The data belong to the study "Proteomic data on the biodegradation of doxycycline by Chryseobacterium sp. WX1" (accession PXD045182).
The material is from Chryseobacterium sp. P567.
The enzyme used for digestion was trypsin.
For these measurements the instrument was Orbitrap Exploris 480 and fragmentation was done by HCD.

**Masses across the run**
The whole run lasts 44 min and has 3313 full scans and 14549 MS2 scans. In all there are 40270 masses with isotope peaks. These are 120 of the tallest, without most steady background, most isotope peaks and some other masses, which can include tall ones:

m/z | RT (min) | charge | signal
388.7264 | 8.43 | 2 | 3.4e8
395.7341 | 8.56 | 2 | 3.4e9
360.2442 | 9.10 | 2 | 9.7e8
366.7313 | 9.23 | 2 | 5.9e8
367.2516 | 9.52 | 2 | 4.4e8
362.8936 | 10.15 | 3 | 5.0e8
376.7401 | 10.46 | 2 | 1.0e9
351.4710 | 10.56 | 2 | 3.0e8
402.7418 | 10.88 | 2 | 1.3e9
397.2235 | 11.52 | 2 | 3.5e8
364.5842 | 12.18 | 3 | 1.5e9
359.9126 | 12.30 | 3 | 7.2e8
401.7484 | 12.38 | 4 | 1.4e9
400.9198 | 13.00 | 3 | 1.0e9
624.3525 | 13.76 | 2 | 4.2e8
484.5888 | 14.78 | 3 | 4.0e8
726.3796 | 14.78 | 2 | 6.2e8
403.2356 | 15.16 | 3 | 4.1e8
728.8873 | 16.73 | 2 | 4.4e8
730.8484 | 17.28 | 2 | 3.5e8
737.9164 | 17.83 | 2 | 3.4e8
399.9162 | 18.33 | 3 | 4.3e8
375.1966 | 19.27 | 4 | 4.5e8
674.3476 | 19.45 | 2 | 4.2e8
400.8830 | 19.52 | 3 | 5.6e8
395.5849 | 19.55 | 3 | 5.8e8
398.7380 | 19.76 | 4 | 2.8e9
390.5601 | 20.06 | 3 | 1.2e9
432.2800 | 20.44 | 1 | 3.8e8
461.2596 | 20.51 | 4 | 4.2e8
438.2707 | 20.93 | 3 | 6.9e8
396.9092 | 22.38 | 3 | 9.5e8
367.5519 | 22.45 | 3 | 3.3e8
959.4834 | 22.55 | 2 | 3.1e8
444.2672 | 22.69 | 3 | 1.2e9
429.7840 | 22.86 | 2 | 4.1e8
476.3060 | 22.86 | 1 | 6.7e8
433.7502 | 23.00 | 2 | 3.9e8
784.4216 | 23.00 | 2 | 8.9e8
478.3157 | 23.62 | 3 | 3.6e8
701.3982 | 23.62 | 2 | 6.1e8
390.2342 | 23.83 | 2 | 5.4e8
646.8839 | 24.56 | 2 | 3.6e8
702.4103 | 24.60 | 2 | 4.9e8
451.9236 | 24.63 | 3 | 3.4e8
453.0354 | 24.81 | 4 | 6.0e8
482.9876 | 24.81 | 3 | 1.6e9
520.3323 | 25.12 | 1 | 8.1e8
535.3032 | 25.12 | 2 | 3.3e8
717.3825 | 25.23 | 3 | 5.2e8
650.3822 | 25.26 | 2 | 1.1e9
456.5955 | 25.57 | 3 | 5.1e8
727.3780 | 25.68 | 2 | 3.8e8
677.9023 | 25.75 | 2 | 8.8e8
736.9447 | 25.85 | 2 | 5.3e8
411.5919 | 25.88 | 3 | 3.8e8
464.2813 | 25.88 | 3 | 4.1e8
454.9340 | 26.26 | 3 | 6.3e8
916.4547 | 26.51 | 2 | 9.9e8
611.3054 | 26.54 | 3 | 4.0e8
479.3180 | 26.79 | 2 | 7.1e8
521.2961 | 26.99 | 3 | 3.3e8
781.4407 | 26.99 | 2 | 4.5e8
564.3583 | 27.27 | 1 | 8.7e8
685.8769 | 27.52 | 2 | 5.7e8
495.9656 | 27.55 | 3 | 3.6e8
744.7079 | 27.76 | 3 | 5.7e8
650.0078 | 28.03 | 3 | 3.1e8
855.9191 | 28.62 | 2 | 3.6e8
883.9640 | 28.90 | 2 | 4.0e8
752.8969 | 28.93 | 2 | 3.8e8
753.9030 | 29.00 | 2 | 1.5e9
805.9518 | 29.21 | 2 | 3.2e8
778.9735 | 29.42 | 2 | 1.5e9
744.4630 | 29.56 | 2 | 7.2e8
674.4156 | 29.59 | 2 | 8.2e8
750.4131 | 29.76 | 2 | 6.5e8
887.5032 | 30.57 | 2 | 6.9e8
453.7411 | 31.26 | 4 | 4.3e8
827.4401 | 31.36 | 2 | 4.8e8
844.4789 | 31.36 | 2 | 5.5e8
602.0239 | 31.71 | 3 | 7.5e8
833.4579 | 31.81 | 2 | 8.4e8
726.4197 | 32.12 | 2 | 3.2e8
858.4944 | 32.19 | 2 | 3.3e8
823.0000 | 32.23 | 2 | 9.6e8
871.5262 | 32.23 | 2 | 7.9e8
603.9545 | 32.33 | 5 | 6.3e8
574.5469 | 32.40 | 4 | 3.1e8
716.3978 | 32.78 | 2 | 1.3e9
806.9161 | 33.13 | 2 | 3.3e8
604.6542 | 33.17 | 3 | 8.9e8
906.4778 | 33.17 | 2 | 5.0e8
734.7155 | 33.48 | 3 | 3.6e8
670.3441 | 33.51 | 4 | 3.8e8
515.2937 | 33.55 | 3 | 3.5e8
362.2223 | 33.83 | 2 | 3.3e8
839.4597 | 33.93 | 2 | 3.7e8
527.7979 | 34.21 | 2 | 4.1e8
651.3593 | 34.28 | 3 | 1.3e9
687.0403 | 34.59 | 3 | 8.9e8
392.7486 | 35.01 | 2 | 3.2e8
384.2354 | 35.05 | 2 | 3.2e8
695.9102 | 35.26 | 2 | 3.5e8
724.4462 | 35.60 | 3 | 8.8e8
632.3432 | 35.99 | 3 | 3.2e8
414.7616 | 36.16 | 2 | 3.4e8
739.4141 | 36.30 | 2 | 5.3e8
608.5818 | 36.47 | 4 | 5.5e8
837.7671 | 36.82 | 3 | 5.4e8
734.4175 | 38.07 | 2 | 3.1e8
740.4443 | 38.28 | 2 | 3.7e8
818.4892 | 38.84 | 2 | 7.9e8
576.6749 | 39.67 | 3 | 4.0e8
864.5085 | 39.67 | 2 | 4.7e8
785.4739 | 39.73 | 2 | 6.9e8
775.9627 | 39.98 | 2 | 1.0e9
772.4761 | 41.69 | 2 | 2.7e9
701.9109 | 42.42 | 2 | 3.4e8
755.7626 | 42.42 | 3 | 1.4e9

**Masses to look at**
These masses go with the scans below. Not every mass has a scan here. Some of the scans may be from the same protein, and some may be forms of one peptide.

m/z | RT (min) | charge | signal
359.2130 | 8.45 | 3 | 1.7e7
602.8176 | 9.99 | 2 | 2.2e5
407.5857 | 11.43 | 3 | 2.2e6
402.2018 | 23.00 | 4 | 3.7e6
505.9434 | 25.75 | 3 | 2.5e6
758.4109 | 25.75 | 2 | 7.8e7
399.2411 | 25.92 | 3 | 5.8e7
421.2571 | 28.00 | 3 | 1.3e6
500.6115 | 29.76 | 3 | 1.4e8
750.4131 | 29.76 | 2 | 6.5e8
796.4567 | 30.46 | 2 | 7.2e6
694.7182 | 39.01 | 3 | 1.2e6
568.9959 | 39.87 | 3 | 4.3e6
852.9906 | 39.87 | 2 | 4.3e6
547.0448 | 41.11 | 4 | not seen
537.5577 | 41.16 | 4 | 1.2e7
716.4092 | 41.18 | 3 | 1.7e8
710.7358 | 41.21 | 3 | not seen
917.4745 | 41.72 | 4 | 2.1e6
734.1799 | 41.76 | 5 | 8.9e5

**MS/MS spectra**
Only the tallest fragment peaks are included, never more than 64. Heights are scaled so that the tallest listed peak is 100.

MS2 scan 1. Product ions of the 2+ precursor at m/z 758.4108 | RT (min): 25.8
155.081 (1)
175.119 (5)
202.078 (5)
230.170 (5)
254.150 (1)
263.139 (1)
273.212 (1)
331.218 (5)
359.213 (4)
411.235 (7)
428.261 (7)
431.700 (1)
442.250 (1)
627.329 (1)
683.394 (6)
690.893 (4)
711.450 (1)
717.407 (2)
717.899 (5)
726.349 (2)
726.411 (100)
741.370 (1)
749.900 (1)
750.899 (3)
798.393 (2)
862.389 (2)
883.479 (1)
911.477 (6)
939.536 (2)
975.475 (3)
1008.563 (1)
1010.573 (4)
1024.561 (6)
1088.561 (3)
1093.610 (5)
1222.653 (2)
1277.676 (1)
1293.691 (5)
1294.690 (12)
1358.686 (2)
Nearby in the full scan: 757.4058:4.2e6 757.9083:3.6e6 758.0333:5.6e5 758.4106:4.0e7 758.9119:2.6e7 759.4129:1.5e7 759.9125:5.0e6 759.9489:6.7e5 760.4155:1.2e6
Assignment: (tmt)-EM(ox)ANNGLIPGVR
Est. probability: 0.99
Source protein: Small ribosomal subunit protein uS14 (rpsN, A0A0N0IVA5, Chryseobacterium indologenes)
Peak identities:
* 175.119 = y1
* 428.261 = y4
* 711.450 = y7
* 939.536 = y9
* 1010.573 = y10
* 359.213 = b1
* 862.389 = b6
* 975.475 = b7
* 1088.561 = b8
* 411.235 = y4-NH3
* 1093.610 = y11-CH4SO
* 442.250 = b2-CH4SO
* 627.329 = b4-CH4SO
* 741.370 = b5-CH4SO
* 798.393 = b6-CH4SO
* 911.477 = b7-CH4SO
* 1024.561 = b8-CH4SO
* 331.218 = a1
* 726.411 = precursor-CH4SO 2+
* 749.900 = precursor-NH3 2+
* 230.170 = cleaved tag

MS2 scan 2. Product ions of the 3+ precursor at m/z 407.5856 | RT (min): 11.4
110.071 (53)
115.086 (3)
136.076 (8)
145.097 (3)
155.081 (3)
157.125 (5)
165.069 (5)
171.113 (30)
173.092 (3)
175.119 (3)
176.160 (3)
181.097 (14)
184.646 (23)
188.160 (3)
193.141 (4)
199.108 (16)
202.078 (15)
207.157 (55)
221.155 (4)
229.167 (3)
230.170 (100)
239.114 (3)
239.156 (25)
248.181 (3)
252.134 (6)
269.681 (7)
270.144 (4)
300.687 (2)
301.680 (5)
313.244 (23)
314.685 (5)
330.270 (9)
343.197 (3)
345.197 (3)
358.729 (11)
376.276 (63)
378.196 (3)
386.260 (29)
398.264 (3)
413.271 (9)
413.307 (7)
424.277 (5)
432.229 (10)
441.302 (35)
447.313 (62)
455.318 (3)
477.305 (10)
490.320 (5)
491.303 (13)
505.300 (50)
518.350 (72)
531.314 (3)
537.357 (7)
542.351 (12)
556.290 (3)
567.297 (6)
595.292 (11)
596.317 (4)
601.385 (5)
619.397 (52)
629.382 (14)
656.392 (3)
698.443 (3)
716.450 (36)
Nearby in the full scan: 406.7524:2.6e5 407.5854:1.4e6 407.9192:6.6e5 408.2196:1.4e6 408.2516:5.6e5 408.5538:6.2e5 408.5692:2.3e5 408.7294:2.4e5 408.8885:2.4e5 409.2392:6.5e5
Assignment: M(ox)K(tmt)PTAAK(tmt)
Est. probability: 0.99
Source protein: Large ribosomal subunit protein uL1 (rplA, A0A1Z3W5K2, Chryseobacterium indologenes)
Peak identities:
* 376.276 = y1
* 447.313 = y2
* 518.350 = y3
* 619.397 = y4
* 716.450 = y5
* 358.729 = y5 2+
* 537.357 = y6 2+
* 505.300 = b2
* 301.680 = b3 2+
* 601.385 = y4-H2O
* 698.443 = y5-H2O
* 441.302 = b2-CH4SO
* 343.197 = b4-H2O 2+
* 477.305 = a2
* 252.134 = int. PTA-H2O
* 270.144 = int. PTA
* 230.170 = cleaved tag

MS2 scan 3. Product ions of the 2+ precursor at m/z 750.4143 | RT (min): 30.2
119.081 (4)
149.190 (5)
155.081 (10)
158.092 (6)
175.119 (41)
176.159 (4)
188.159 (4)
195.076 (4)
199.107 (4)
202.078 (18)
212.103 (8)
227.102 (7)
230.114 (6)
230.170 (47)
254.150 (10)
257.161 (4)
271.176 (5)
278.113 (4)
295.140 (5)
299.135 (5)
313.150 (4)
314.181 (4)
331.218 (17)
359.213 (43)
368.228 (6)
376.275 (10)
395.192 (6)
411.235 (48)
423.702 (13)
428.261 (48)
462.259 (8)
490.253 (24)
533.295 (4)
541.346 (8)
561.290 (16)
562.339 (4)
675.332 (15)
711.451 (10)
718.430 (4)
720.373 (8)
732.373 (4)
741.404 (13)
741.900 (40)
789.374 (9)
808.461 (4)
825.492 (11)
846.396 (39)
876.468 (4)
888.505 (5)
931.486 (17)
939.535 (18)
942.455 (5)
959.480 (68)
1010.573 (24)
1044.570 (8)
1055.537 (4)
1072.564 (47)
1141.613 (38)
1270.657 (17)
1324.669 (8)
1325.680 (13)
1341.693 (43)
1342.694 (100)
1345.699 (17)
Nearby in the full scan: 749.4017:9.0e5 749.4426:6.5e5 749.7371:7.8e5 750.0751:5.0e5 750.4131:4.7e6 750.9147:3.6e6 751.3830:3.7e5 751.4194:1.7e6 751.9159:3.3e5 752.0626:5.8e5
Against scan 1, the neutral mass is about 15.99 Da lighter. Recurring here: scan 1's b1, y1, y4, y7, y9 and y10. Shifted by that mass: that scan's b6 to 846.396, b7 to 959.480, b8 to 1072.564.
Assignment: (tmt)-EMANNGLIPGVR
Est. probability: 0.99
Source protein: Small ribosomal subunit protein uS14 (rpsN, A0A0N0IVA5, Chryseobacterium indologenes)
Peak identities:
* 175.119 = y1
* 428.261 = y4
* 541.346 = y5
* 711.451 = y7
* 825.492 = y8
* 939.535 = y9
* 1010.573 = y10
* 1141.613 = y11
* 359.213 = b1
* 490.253 = b2
* 561.290 = b3
* 675.332 = b4
* 789.374 = b5
* 846.396 = b6
* 959.480 = b7
* 1072.564 = b8
* 158.092 = y1-NH3
* 257.161 = y2-NH3
* 314.181 = y3-NH3
* 411.235 = y4-NH3
* 808.461 = y8-NH3
* 942.455 = b7-NH3
* 1055.537 = b8-NH3
* 331.218 = a1
* 462.259 = a2
* 533.295 = a3
* 931.486 = a7
* 1044.570 = a8
* 741.404 = precursor-H2O 2+
* 741.900 = precursor-NH3 2+
* 155.081 = int. PG
* 254.150 = int. PGV
* 230.170 = cleaved tag

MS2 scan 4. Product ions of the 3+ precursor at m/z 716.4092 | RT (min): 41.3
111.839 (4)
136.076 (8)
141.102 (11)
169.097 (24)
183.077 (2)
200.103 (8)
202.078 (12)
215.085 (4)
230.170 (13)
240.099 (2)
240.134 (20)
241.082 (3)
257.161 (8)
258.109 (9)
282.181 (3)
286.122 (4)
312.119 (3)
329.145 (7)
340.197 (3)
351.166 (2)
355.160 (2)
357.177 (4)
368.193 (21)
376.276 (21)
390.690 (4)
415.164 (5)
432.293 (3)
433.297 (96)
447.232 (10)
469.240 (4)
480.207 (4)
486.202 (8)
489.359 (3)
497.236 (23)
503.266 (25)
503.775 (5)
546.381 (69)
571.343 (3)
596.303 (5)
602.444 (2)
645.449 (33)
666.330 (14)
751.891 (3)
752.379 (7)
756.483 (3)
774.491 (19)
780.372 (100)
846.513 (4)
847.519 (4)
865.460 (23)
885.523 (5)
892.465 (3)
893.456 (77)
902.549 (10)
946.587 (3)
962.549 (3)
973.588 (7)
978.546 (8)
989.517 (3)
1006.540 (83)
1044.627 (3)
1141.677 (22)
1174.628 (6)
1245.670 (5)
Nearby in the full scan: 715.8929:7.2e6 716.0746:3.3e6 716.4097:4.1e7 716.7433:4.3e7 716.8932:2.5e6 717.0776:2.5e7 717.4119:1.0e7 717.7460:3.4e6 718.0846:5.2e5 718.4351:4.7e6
Assignment: (tmt)-TGDYNILPAAQEVLGK(tmt)
Est. probability: 0.99
Source protein: OmpA-like domain-containing protein (EU348_01860, A0A411DI26, Chryseobacterium indologenes)
Peak identities:
* 376.276 = y1
* 433.297 = y2
* 546.381 = y3
* 645.449 = y4
* 774.491 = y5
* 902.549 = y6
* 973.588 = y7
* 1044.627 = y8
* 1141.677 = y9
* 571.343 = y9 2+
* 503.266 = b3
* 666.330 = b4
* 780.372 = b5
* 893.456 = b6
* 1006.540 = b7
* 1174.628 = b9
* 1245.670 = b10
* 756.483 = y5-H2O
* 885.523 = y6-NH3
* 989.517 = b7-NH3
* 752.379 = a5
* 865.460 = a6
* 978.546 = a7
* 141.102 = int. PA-CO
* 169.097 = int. PA
* 200.103 = int. AQ
* 240.099 = int. QE-H2O
* 240.134 = int. PAA
* 258.109 = int. QE
* 282.181 = int. LPA
* 329.145 = int. AQE
* 357.177 = int. QEV
* 368.193 = int. PAAQ
* 497.236 = int. PAAQE
* 596.303 = int. PAAQEV
* 136.076 = Y immonium
* 230.170 = cleaved tag

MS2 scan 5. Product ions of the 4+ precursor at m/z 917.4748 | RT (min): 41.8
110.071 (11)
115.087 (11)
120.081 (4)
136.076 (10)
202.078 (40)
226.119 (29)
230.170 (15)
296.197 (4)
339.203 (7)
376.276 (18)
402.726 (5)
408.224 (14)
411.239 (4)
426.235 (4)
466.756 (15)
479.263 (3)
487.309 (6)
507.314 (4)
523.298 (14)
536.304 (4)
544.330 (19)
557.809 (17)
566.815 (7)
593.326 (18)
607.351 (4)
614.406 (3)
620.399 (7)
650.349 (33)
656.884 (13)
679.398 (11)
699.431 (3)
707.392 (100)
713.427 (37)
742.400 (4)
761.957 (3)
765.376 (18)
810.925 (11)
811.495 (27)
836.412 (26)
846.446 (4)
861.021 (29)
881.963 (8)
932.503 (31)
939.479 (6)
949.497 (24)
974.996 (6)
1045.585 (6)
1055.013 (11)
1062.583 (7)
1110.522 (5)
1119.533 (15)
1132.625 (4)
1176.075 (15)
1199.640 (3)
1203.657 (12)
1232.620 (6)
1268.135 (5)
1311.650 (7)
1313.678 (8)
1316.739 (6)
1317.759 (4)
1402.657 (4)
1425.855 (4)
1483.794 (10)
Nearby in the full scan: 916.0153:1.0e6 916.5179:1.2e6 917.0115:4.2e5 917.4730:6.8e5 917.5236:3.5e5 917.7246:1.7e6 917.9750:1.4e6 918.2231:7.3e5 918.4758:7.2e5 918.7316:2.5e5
Assignment: (tmt)-TGVGYPQLSAIIEC(cam)ADAAHGLGGHIIADGGC(cam)K(tmt)
Est. probability: 0.99
Source protein: GMP reductase (guaC, A0A411DS25, Chryseobacterium indologenes)
Peak identities:
* 376.276 = y1
* 536.304 = y2
* 593.326 = y3
* 650.349 = y4
* 765.376 = y5
* 836.412 = y6
* 949.497 = y7
* 1062.583 = y8
* 1199.640 = y9
* 1313.678 = y11
* 1483.794 = y13
* 742.400 = y13 2+
* 810.925 = y14 2+
* 846.446 = y15 2+
* 881.963 = y16 2+
* 939.479 = y17 2+
* 974.996 = y18 2+
* 1055.013 = y19 2+
* 1119.533 = y20 2+
* 1176.075 = y21 2+
* 1232.620 = y22 2+
* 1268.135 = y23 2+
* 1311.650 = y24 2+
* 487.309 = b3
* 544.330 = b4
* 707.392 = b5
* 932.503 = b7
* 1045.585 = b8
* 1132.625 = b9
* 1203.657 = b10
* 1316.739 = b11
* 1110.522 = y20-H2O 2+
* 679.398 = a5
* 226.119 = int. PQ
* 339.203 = int. PQL
* 426.235 = int. PQLS
* 110.071 = H immonium
* 136.076 = Y immonium
* 230.170 = cleaved tag

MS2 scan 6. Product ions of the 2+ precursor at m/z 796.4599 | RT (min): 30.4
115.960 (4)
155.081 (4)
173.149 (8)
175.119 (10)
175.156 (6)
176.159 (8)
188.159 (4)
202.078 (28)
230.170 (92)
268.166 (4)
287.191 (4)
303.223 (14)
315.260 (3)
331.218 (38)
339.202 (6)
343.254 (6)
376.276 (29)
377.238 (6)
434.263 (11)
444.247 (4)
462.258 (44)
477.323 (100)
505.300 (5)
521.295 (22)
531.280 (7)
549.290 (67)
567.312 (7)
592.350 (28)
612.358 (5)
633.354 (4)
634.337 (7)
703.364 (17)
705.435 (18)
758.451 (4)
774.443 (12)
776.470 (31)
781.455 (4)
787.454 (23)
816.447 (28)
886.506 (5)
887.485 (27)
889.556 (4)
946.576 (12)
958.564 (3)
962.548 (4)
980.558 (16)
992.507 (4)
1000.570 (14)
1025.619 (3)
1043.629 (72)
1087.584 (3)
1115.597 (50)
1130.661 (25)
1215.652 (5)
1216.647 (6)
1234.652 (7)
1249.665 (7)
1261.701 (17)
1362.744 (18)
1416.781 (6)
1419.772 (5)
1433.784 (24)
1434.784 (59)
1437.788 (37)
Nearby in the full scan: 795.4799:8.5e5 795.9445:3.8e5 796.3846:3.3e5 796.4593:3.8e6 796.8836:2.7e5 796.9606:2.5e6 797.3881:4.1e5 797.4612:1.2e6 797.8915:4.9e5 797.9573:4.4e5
Assignment: (tmt)-TMSPGIAIDTK(tmt)
Est. probability: 0.99
Source protein: Large ribosomal subunit protein uL1 (rplA, A0A1Z3W5K2, Chryseobacterium indologenes)
Peak identities:
* 376.276 = y1
* 477.323 = y2
* 592.350 = y3
* 705.435 = y4
* 776.470 = y5
* 889.556 = y6
* 946.576 = y7
* 1043.629 = y8
* 1130.661 = y9
* 1261.701 = y10
* 331.218 = b1
* 462.258 = b2
* 549.290 = b3
* 703.364 = b5
* 816.447 = b6
* 887.485 = b7
* 1000.570 = b8
* 1115.597 = b9
* 1216.647 = b10
* 1025.619 = y8-H2O
* 444.247 = b2-H2O
* 531.280 = b3-H2O
* 303.223 = a1
* 434.263 = a2
* 521.295 = a3
* 787.454 = precursor-H2O 2+
* 155.081 = int. PG
* 268.166 = int. PGI
* 339.202 = int. PGIA
* 567.312 = int. PGIAID
* 230.170 = cleaved tag

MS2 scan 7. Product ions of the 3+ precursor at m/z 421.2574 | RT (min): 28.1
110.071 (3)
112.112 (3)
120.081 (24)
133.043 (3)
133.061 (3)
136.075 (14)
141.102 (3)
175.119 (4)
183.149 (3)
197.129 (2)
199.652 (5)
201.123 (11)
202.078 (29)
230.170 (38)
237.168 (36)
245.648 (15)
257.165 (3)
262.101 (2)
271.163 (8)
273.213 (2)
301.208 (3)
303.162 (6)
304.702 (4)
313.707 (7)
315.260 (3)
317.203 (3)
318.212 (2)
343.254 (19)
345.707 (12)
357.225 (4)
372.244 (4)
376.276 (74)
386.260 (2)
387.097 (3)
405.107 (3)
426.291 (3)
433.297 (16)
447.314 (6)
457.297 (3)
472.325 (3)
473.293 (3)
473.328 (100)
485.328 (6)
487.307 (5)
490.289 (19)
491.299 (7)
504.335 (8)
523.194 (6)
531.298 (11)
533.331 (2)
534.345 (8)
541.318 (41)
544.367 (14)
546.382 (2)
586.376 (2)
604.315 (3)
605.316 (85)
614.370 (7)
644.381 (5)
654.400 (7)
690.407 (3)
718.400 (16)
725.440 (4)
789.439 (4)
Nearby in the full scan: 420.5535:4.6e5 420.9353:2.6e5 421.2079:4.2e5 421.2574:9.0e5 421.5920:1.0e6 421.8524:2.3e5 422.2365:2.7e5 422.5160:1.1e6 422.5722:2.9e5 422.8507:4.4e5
Assignment: (tmt)-LM(ox)DIAPK(tmt)
Est. probability: 0.99
Source protein: OmpA-like domain-containing protein (EU348_01860, A0A411DI26, Chryseobacterium indologenes)
Peak identities:
* 376.276 = y1
* 473.328 = y2
* 237.168 = y2 2+
* 544.367 = y3
* 343.254 = b1
* 490.289 = b2
* 605.316 = b3
* 718.400 = b4
* 789.439 = b5
* 426.291 = b2-CH4SO
* 541.318 = b3-CH4SO
* 654.400 = b4-CH4SO
* 725.440 = b5-CH4SO
* 315.260 = a1
* 690.407 = a4
* 230.170 = cleaved tag

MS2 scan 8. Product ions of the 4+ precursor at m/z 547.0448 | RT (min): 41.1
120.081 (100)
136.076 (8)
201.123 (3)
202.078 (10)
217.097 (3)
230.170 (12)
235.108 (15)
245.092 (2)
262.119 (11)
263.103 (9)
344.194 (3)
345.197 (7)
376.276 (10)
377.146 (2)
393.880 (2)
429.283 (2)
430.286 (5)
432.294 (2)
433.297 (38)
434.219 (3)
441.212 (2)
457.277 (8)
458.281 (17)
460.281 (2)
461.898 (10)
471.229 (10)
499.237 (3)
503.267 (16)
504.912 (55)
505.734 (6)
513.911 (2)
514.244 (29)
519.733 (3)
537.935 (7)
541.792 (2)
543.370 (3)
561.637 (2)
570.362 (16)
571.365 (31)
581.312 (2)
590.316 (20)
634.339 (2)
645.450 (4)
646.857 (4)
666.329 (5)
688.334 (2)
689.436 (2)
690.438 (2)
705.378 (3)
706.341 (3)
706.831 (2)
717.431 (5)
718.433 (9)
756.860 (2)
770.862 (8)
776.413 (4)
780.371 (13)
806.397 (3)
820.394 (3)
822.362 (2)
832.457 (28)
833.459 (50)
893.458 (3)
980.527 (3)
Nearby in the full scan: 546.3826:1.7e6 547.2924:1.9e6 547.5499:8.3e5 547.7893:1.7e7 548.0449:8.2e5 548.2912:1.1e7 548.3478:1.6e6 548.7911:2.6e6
Compared with scan 4, this peptide measures about 37.94 Da heavier. Shared peaks include scan 4's b3, b4, b5, b6, y1, y2 and y4. Shifted by that mass, divided by the ion's charge: that scan's y9 2+ to 590.316.
Assignment: (tmt)-TGDYNILPAAQEVLGK(tmt) plus a calcium ion in place of two protons (+37.947 Da), site not determined
Est. probability: 0.90
Source protein: OmpA-like domain-containing protein (EU348_01860, A0A411DI26, Chryseobacterium indologenes)
Peak identities:
* 376.276 = y1
* 433.297 = y2
* 645.450 = y4
* 541.792 = y8 2+
* 590.316 = y9 2+
* 646.857 = y10 2+
* 503.267 = b3
* 666.329 = b4
* 780.371 = b5
* 893.458 = b6
* 581.312 = y9-H2O 2+
* 136.076 = Y immonium
* 230.170 = cleaved tag

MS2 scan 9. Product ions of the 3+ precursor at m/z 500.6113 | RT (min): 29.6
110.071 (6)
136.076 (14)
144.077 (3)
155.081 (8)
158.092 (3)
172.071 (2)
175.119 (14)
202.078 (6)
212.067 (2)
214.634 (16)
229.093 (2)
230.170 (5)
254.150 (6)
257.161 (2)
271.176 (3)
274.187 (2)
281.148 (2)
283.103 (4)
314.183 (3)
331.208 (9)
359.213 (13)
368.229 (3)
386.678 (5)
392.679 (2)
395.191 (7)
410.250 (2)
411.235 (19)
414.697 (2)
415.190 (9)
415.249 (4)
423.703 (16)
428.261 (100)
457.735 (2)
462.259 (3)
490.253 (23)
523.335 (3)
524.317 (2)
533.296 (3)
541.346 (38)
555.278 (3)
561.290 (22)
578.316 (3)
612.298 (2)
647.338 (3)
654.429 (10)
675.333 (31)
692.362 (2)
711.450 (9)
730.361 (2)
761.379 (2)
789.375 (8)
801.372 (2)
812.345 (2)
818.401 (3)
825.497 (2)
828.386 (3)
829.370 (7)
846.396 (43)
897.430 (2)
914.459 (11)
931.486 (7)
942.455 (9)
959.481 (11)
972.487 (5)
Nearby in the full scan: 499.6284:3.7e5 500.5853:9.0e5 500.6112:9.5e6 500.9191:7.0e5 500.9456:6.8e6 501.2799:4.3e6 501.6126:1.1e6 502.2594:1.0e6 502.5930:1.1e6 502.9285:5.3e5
The same neutral mass as scan 3, in a different charge state. Recurring here: that scan's b5, b6, b7, y1, y4, y5, y7 and y8.
Assignment: (tmt)-EMANNGLIPGVR
Est. probability: 0.99
Source protein: Small ribosomal subunit protein uS14 (rpsN, A0A0N0IVA5, Chryseobacterium indologenes)
Peak identities:
* 175.119 = y1
* 274.187 = y2
* 331.208 = y3
* 428.261 = y4
* 214.634 = y4 2+
* 541.346 = y5
* 271.176 = y5 2+
* 654.429 = y6
* 711.450 = y7
* 825.497 = y8
* 359.213 = b1
* 490.253 = b2
* 561.290 = b3
* 675.333 = b4
* 789.375 = b5
* 846.396 = b6
* 959.481 = b7
* 158.092 = y1-NH3
* 257.161 = y2-NH3
* 314.183 = y3-NH3
* 410.250 = y4-H2O
* 411.235 = y4-NH3
* 524.317 = y5-NH3
* 828.386 = b6-H2O
* 829.370 = b6-NH3
* 942.455 = b7-NH3
* 462.259 = a2
* 533.296 = a3
* 647.338 = a4
* 761.379 = a5
* 818.401 = a6
* 931.486 = a7
* 144.077 = int. NG-CO
* 155.081 = int. PG
* 172.071 = int. NG
* 229.093 = int. NN
* 254.150 = int. PGV
* 230.170 = cleaved tag

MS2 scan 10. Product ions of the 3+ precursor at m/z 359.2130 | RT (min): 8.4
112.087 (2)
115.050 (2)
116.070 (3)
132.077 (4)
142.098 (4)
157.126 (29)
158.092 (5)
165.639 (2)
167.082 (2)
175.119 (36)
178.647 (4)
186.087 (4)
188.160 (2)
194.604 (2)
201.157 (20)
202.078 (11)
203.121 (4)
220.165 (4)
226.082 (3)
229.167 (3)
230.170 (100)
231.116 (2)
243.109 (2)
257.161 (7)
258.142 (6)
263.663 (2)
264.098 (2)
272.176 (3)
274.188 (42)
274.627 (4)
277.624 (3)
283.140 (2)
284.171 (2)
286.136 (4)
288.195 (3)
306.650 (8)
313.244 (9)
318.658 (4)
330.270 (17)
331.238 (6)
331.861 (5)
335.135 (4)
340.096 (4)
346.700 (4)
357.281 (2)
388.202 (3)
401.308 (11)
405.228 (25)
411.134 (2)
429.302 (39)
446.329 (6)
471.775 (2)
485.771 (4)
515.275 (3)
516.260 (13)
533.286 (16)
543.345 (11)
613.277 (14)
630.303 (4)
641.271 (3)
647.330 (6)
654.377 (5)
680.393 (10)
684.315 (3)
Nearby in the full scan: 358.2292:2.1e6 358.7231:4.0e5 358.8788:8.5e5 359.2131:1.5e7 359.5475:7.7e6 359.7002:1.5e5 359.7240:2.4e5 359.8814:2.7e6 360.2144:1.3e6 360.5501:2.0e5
Assignment: K(tmt)ANQMVR
Est. probability: 0.85
Competing matches: something else (prob. 0.15)
Source protein: Large ribosomal subunit protein uL1 (rplA, A0A1Z3W5K2, Chryseobacterium indologenes)
Peak identities:
* 175.119 = y1
* 274.188 = y2
* 405.228 = y3
* 533.286 = y4
* 647.330 = y5
* 429.302 = b2
* 543.345 = b3
* 272.176 = b3 2+
* 158.092 = y1-NH3
* 257.161 = y2-NH3
* 388.202 = y3-NH3
* 194.604 = y3-NH3 2+
* 515.275 = y4-H2O
* 516.260 = y4-NH3
* 630.303 = y5-NH3
* 263.663 = b3-NH3 2+
* 654.377 = b4-NH3
* 330.270 = a1
* 401.308 = a2
* 186.087 = int. AN
* 203.121 = int. MV-CO
* 231.116 = int. MV
* 243.109 = int. NQ
* 112.087 = R-NH3 immonium
* 230.170 = cleaved tag

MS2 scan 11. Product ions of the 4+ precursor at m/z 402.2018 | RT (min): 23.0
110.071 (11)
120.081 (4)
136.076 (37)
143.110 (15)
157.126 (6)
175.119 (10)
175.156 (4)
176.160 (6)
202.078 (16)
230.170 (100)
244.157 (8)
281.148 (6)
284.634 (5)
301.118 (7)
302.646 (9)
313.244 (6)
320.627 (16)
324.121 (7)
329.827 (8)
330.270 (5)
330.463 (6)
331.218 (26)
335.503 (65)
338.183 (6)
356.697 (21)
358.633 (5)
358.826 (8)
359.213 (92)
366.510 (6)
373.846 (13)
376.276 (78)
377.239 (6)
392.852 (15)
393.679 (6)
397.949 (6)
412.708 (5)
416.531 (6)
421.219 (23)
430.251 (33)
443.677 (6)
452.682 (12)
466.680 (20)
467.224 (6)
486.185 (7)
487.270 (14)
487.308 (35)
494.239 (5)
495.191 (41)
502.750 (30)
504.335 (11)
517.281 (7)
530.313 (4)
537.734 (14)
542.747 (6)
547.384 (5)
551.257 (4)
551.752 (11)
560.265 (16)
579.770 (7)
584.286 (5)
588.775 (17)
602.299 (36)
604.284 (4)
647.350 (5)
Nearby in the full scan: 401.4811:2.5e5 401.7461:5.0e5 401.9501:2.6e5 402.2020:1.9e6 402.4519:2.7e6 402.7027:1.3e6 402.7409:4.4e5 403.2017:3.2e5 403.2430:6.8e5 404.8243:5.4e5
Assignment: (tmt)-EAGDYEGLQK(tmt) with a calcium ion in place of two protons (+37.947 Da); the site is not settled
Est. probability: 0.90
Source protein: Small ribosomal subunit protein uS14 (rpsN, A0A0N0IVA5, Chryseobacterium indologenes)
Peak identities:
* 376.276 = y1
* 504.335 = y2
* 421.219 = y5 2+
* 502.750 = y6 2+
* 560.265 = y7 2+
* 588.775 = y8 2+
* 359.213 = b1
* 430.251 = b2
* 487.270 = b3
* 602.299 = b4
* 487.308 = y2-NH3
* 244.157 = y2-NH3 2+
* 412.708 = y5-NH3 2+
* 494.239 = y6-NH3 2+
* 551.257 = y7-H2O 2+
* 551.752 = y7-NH3 2+
* 579.770 = y8-H2O 2+
* 584.286 = b4-H2O
* 331.218 = a1
* 397.949 = precursor-NH3 4+
* 136.076 = Y immonium
* 230.170 = cleaved tag

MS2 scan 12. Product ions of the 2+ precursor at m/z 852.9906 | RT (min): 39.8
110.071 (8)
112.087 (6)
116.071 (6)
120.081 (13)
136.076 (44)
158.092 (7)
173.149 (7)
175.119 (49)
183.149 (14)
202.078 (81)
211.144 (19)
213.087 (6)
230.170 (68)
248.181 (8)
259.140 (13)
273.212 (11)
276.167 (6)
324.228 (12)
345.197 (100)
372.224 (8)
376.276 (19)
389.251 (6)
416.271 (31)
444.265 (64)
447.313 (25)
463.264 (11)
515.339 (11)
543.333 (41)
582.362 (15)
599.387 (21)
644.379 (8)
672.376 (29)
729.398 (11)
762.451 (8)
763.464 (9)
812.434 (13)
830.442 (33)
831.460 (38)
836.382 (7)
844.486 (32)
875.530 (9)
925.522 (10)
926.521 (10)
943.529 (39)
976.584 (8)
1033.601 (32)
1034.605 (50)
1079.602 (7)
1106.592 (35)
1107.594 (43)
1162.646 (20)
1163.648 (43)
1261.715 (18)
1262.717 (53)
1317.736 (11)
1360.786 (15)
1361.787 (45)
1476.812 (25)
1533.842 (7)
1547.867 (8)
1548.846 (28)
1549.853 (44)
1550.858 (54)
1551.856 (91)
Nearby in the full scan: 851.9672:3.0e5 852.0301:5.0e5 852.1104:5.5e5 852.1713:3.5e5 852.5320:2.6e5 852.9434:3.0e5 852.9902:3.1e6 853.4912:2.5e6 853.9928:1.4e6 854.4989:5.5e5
Assignment: (tmt)-DVVEGTLYPLLTR
Est. probability: 0.99
Source protein: PadR family transcriptional regulator (EU348_03805, A0A411DIY4, Chryseobacterium indologenes)
Peak identities:
* 175.119 = y1
* 276.167 = y2
* 389.251 = y3
* 599.387 = y5
* 762.451 = y6
* 875.530 = y7
* 976.584 = y8
* 1033.601 = y9
* 1162.646 = y10
* 1261.715 = y11
* 1360.786 = y12
* 345.197 = b1
* 444.265 = b2
* 543.333 = b3
* 672.376 = b4
* 729.398 = b5
* 830.442 = b6
* 943.529 = b7
* 1106.592 = b8
* 158.092 = y1-NH3
* 259.140 = y2-NH3
* 372.224 = y3-NH3
* 582.362 = y5-NH3
* 812.434 = b6-H2O
* 925.522 = b7-H2O
* 416.271 = a2
* 515.339 = a3
* 644.379 = a4
* 183.149 = int. PL-CO
* 211.144 = int. PL
* 324.228 = int. PLL
* 112.087 = R-NH3 immonium
* 136.076 = Y immonium
* 230.170 = cleaved tag
* 926.521 = b7-H2O isotope
* 1107.594 = b8 isotope

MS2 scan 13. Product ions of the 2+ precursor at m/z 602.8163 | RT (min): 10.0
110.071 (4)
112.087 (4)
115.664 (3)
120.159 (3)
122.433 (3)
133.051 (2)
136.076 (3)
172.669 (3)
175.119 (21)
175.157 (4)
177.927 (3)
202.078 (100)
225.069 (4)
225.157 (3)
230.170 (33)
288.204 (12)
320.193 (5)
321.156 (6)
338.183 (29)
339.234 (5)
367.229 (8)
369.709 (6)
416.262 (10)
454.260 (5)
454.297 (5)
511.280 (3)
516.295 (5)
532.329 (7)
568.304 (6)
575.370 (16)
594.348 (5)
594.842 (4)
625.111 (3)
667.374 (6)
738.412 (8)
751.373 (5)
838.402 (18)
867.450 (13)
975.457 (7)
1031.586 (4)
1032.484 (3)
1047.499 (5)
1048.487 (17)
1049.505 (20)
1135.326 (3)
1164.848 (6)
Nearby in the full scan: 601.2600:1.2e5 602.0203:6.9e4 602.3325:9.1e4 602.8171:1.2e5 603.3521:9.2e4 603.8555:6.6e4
Assignment: (tmt)-HSGGVAEYR
Est. probability: 0.99
Source protein: GMP reductase (guaC, A0A411DS25, Chryseobacterium indologenes)
Peak identities:
* 175.119 = y1
* 338.183 = y2
* 751.373 = y7
* 838.402 = y8
* 367.229 = b1
* 454.260 = b2
* 511.280 = b3
* 568.304 = b4
* 667.374 = b5
* 738.412 = b6
* 369.709 = b6 2+
* 867.450 = b7
* 321.156 = y2-NH3
* 339.234 = a1
* 110.071 = H immonium
* 112.087 = R-NH3 immonium
* 136.076 = Y immonium
* 230.170 = cleaved tag

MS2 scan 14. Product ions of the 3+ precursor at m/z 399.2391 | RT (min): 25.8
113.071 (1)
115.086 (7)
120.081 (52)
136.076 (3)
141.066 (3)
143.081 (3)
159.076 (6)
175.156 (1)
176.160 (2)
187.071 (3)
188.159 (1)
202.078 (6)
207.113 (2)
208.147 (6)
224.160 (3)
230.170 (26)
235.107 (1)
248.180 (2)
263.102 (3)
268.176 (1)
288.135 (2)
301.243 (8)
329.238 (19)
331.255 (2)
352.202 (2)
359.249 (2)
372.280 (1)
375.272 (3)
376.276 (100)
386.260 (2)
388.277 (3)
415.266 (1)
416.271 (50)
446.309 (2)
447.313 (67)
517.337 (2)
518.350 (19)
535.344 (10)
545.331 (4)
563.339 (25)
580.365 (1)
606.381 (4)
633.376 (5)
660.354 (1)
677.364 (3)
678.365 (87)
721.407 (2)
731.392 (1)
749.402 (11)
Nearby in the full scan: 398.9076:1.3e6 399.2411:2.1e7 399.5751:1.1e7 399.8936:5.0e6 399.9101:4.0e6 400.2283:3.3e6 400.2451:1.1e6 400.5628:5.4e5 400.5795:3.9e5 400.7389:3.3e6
Assignment: (tmt)-VSFDAAK(tmt)
Est. probability: 0.80
Competing matches: something else (prob. 0.20)
Source protein: Large ribosomal subunit protein uL1 (rplA, A0A1Z3W5K2, Chryseobacterium indologenes), if the peptide is right
Peak identities:
* 376.276 = y1
* 447.313 = y2
* 224.160 = y2 2+
* 518.350 = y3
* 633.376 = y4
* 329.238 = b1
* 416.271 = b2
* 563.339 = b3
* 678.365 = b4
* 749.402 = b5
* 359.249 = y1-NH3
* 545.331 = b3-H2O
* 660.354 = b4-H2O
* 731.392 = b5-H2O
* 301.243 = a1
* 388.277 = a2
* 535.344 = a3
* 721.407 = a5
* 115.086 = int. AA-CO
* 143.081 = int. AA
* 159.076 = int. DA-CO
* 187.071 = int. DA
* 207.113 = int. SF-CO
* 235.107 = int. SF
* 263.102 = int. FD
* 120.081 = F immonium
* 230.170 = cleaved tag

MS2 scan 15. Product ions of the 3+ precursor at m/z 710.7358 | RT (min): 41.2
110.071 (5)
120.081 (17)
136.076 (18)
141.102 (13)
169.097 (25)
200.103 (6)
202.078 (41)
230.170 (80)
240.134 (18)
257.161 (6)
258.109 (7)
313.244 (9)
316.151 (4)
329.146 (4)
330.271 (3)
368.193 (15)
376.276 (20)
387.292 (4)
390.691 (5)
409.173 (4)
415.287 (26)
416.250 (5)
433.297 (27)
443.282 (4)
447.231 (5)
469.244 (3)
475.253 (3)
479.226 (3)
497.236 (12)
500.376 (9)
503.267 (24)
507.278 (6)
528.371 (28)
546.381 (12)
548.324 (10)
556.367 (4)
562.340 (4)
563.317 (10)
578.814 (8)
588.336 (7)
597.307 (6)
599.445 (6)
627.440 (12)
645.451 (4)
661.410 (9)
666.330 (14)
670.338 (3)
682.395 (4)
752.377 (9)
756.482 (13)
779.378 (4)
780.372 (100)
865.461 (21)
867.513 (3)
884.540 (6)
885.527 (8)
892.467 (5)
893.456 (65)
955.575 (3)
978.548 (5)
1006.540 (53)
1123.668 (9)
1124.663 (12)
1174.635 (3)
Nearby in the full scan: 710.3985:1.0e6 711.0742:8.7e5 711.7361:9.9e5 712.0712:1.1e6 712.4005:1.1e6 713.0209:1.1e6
Compared with scan 4, the neutral mass is about 17.02 Da lighter. The peaks in common include that scan's b5, b6, b7, b9, y1, y2, y3 and y4. Moved by the same mass: that scan's y6 to 885.527.
Assignment: (tmt)-TGDYNILPAAQ(-nh3)EVLGK(tmt)
Est. probability: 0.70
Competing matches: something else (prob. 0.30)
Source protein: OmpA-like domain-containing protein (EU348_01860, A0A411DI26, Chryseobacterium indologenes), if the peptide is right
Peak identities:
* 376.276 = y1
* 433.297 = y2
* 546.381 = y3
* 645.451 = y4
* 885.527 = y6
* 503.267 = b3
* 666.330 = b4
* 780.372 = b5
* 893.456 = b6
* 1006.540 = b7
* 1174.635 = b9
* 415.287 = y2-H2O
* 528.371 = y3-H2O
* 627.440 = y4-H2O
* 756.482 = y5-H2O
* 867.513 = y6-H2O
* 752.377 = a5
* 865.461 = a6
* 978.548 = a7
* 141.102 = int. PA-CO
* 169.097 = int. PA
* 240.134 = int. PAA
* 136.076 = Y immonium
* 230.170 = cleaved tag

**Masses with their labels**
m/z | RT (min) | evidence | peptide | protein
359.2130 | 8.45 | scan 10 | K(tmt)ANQMVR | rplA
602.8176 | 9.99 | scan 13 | (tmt)-HSGGVAEYR | guaC
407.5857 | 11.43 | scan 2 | M(ox)K(tmt)PTAAK(tmt) | rplA
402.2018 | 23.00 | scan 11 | (tmt)-EAGDYEGLQK(tmt) and a calcium ion in place of two protons (+37.947 Da), position not fixed by the fragments | rpsN
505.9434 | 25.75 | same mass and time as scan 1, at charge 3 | (tmt)-EM(ox)ANNGLIPGVR | rpsN
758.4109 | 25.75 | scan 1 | (tmt)-EM(ox)ANNGLIPGVR | rpsN
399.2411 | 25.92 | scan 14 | (tmt)-VSFDAAK(tmt) (uncertain) | rplA, if the peptide is right
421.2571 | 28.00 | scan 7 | (tmt)-LM(ox)DIAPK(tmt) | OmpA-like domain-containing protein (A0A411DI26)
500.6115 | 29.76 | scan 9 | (tmt)-EMANNGLIPGVR | rpsN
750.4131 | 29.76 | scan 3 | (tmt)-EMANNGLIPGVR | rpsN
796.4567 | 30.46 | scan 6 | (tmt)-TMSPGIAIDTK(tmt) | rplA
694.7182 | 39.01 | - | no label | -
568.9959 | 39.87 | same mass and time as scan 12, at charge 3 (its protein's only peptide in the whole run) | (tmt)-DVVEGTLYPLLTR | PadR family transcriptional regulator (A0A411DIY4) (rests on one peptide)
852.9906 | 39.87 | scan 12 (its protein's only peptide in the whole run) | (tmt)-DVVEGTLYPLLTR | PadR family transcriptional regulator (A0A411DIY4) (rests on one peptide)
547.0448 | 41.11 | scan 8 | (tmt)-TGDYNILPAAQEVLGK(tmt) with a calcium ion in place of two protons (+37.947 Da) (unlocalised) | OmpA-like domain-containing protein (A0A411DI26)
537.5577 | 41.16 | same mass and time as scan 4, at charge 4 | (tmt)-TGDYNILPAAQEVLGK(tmt) | OmpA-like domain-containing protein (A0A411DI26)
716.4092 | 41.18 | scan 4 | (tmt)-TGDYNILPAAQEVLGK(tmt) | OmpA-like domain-containing protein (A0A411DI26)
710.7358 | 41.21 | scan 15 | (tmt)-TGDYNILPAAQ(-nh3)EVLGK(tmt) (uncertain) | OmpA-like domain-containing protein (A0A411DI26), if the peptide is right
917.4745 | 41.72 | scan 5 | (tmt)-TGVGYPQLSAIIEC(cam)ADAAHGLGGHIIADGGC(cam)K(tmt) | guaC
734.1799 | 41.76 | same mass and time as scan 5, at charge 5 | (tmt)-TGVGYPQLSAIIEC(cam)ADAAHGLGGHIIADGGC(cam)K(tmt) | guaC

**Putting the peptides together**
- Scans 1, 3, 9 and 11: 2 peptides of Small ribosomal subunit protein uS14 (rpsN, A0A0N0IVA5, Chryseobacterium indologenes). These scans cover residues 29-38 and 74-85 of its 89 residues.
- Scans 2, 6 and 10: 3 peptides of Large ribosomal subunit protein uL1 (rplA, A0A1Z3W5K2, Chryseobacterium indologenes). These scans cover residues 54-60, 199-205 and 217-227 of its 230 residues. Scan 14 may belong here too.
- Scans 4, 7 and 8: 2 peptides of OmpA-like domain-containing protein (EU348_01860, A0A411DI26, Chryseobacterium indologenes). These scans cover residues 156-171 and 270-276 of its 277 residues. Scan 15 may belong here too.
- Scans 5 and 13: 2 peptides of GMP reductase (guaC, A0A411DS25, Chryseobacterium indologenes). These scans cover residues 192-223 and 278-286 of its 345 residues.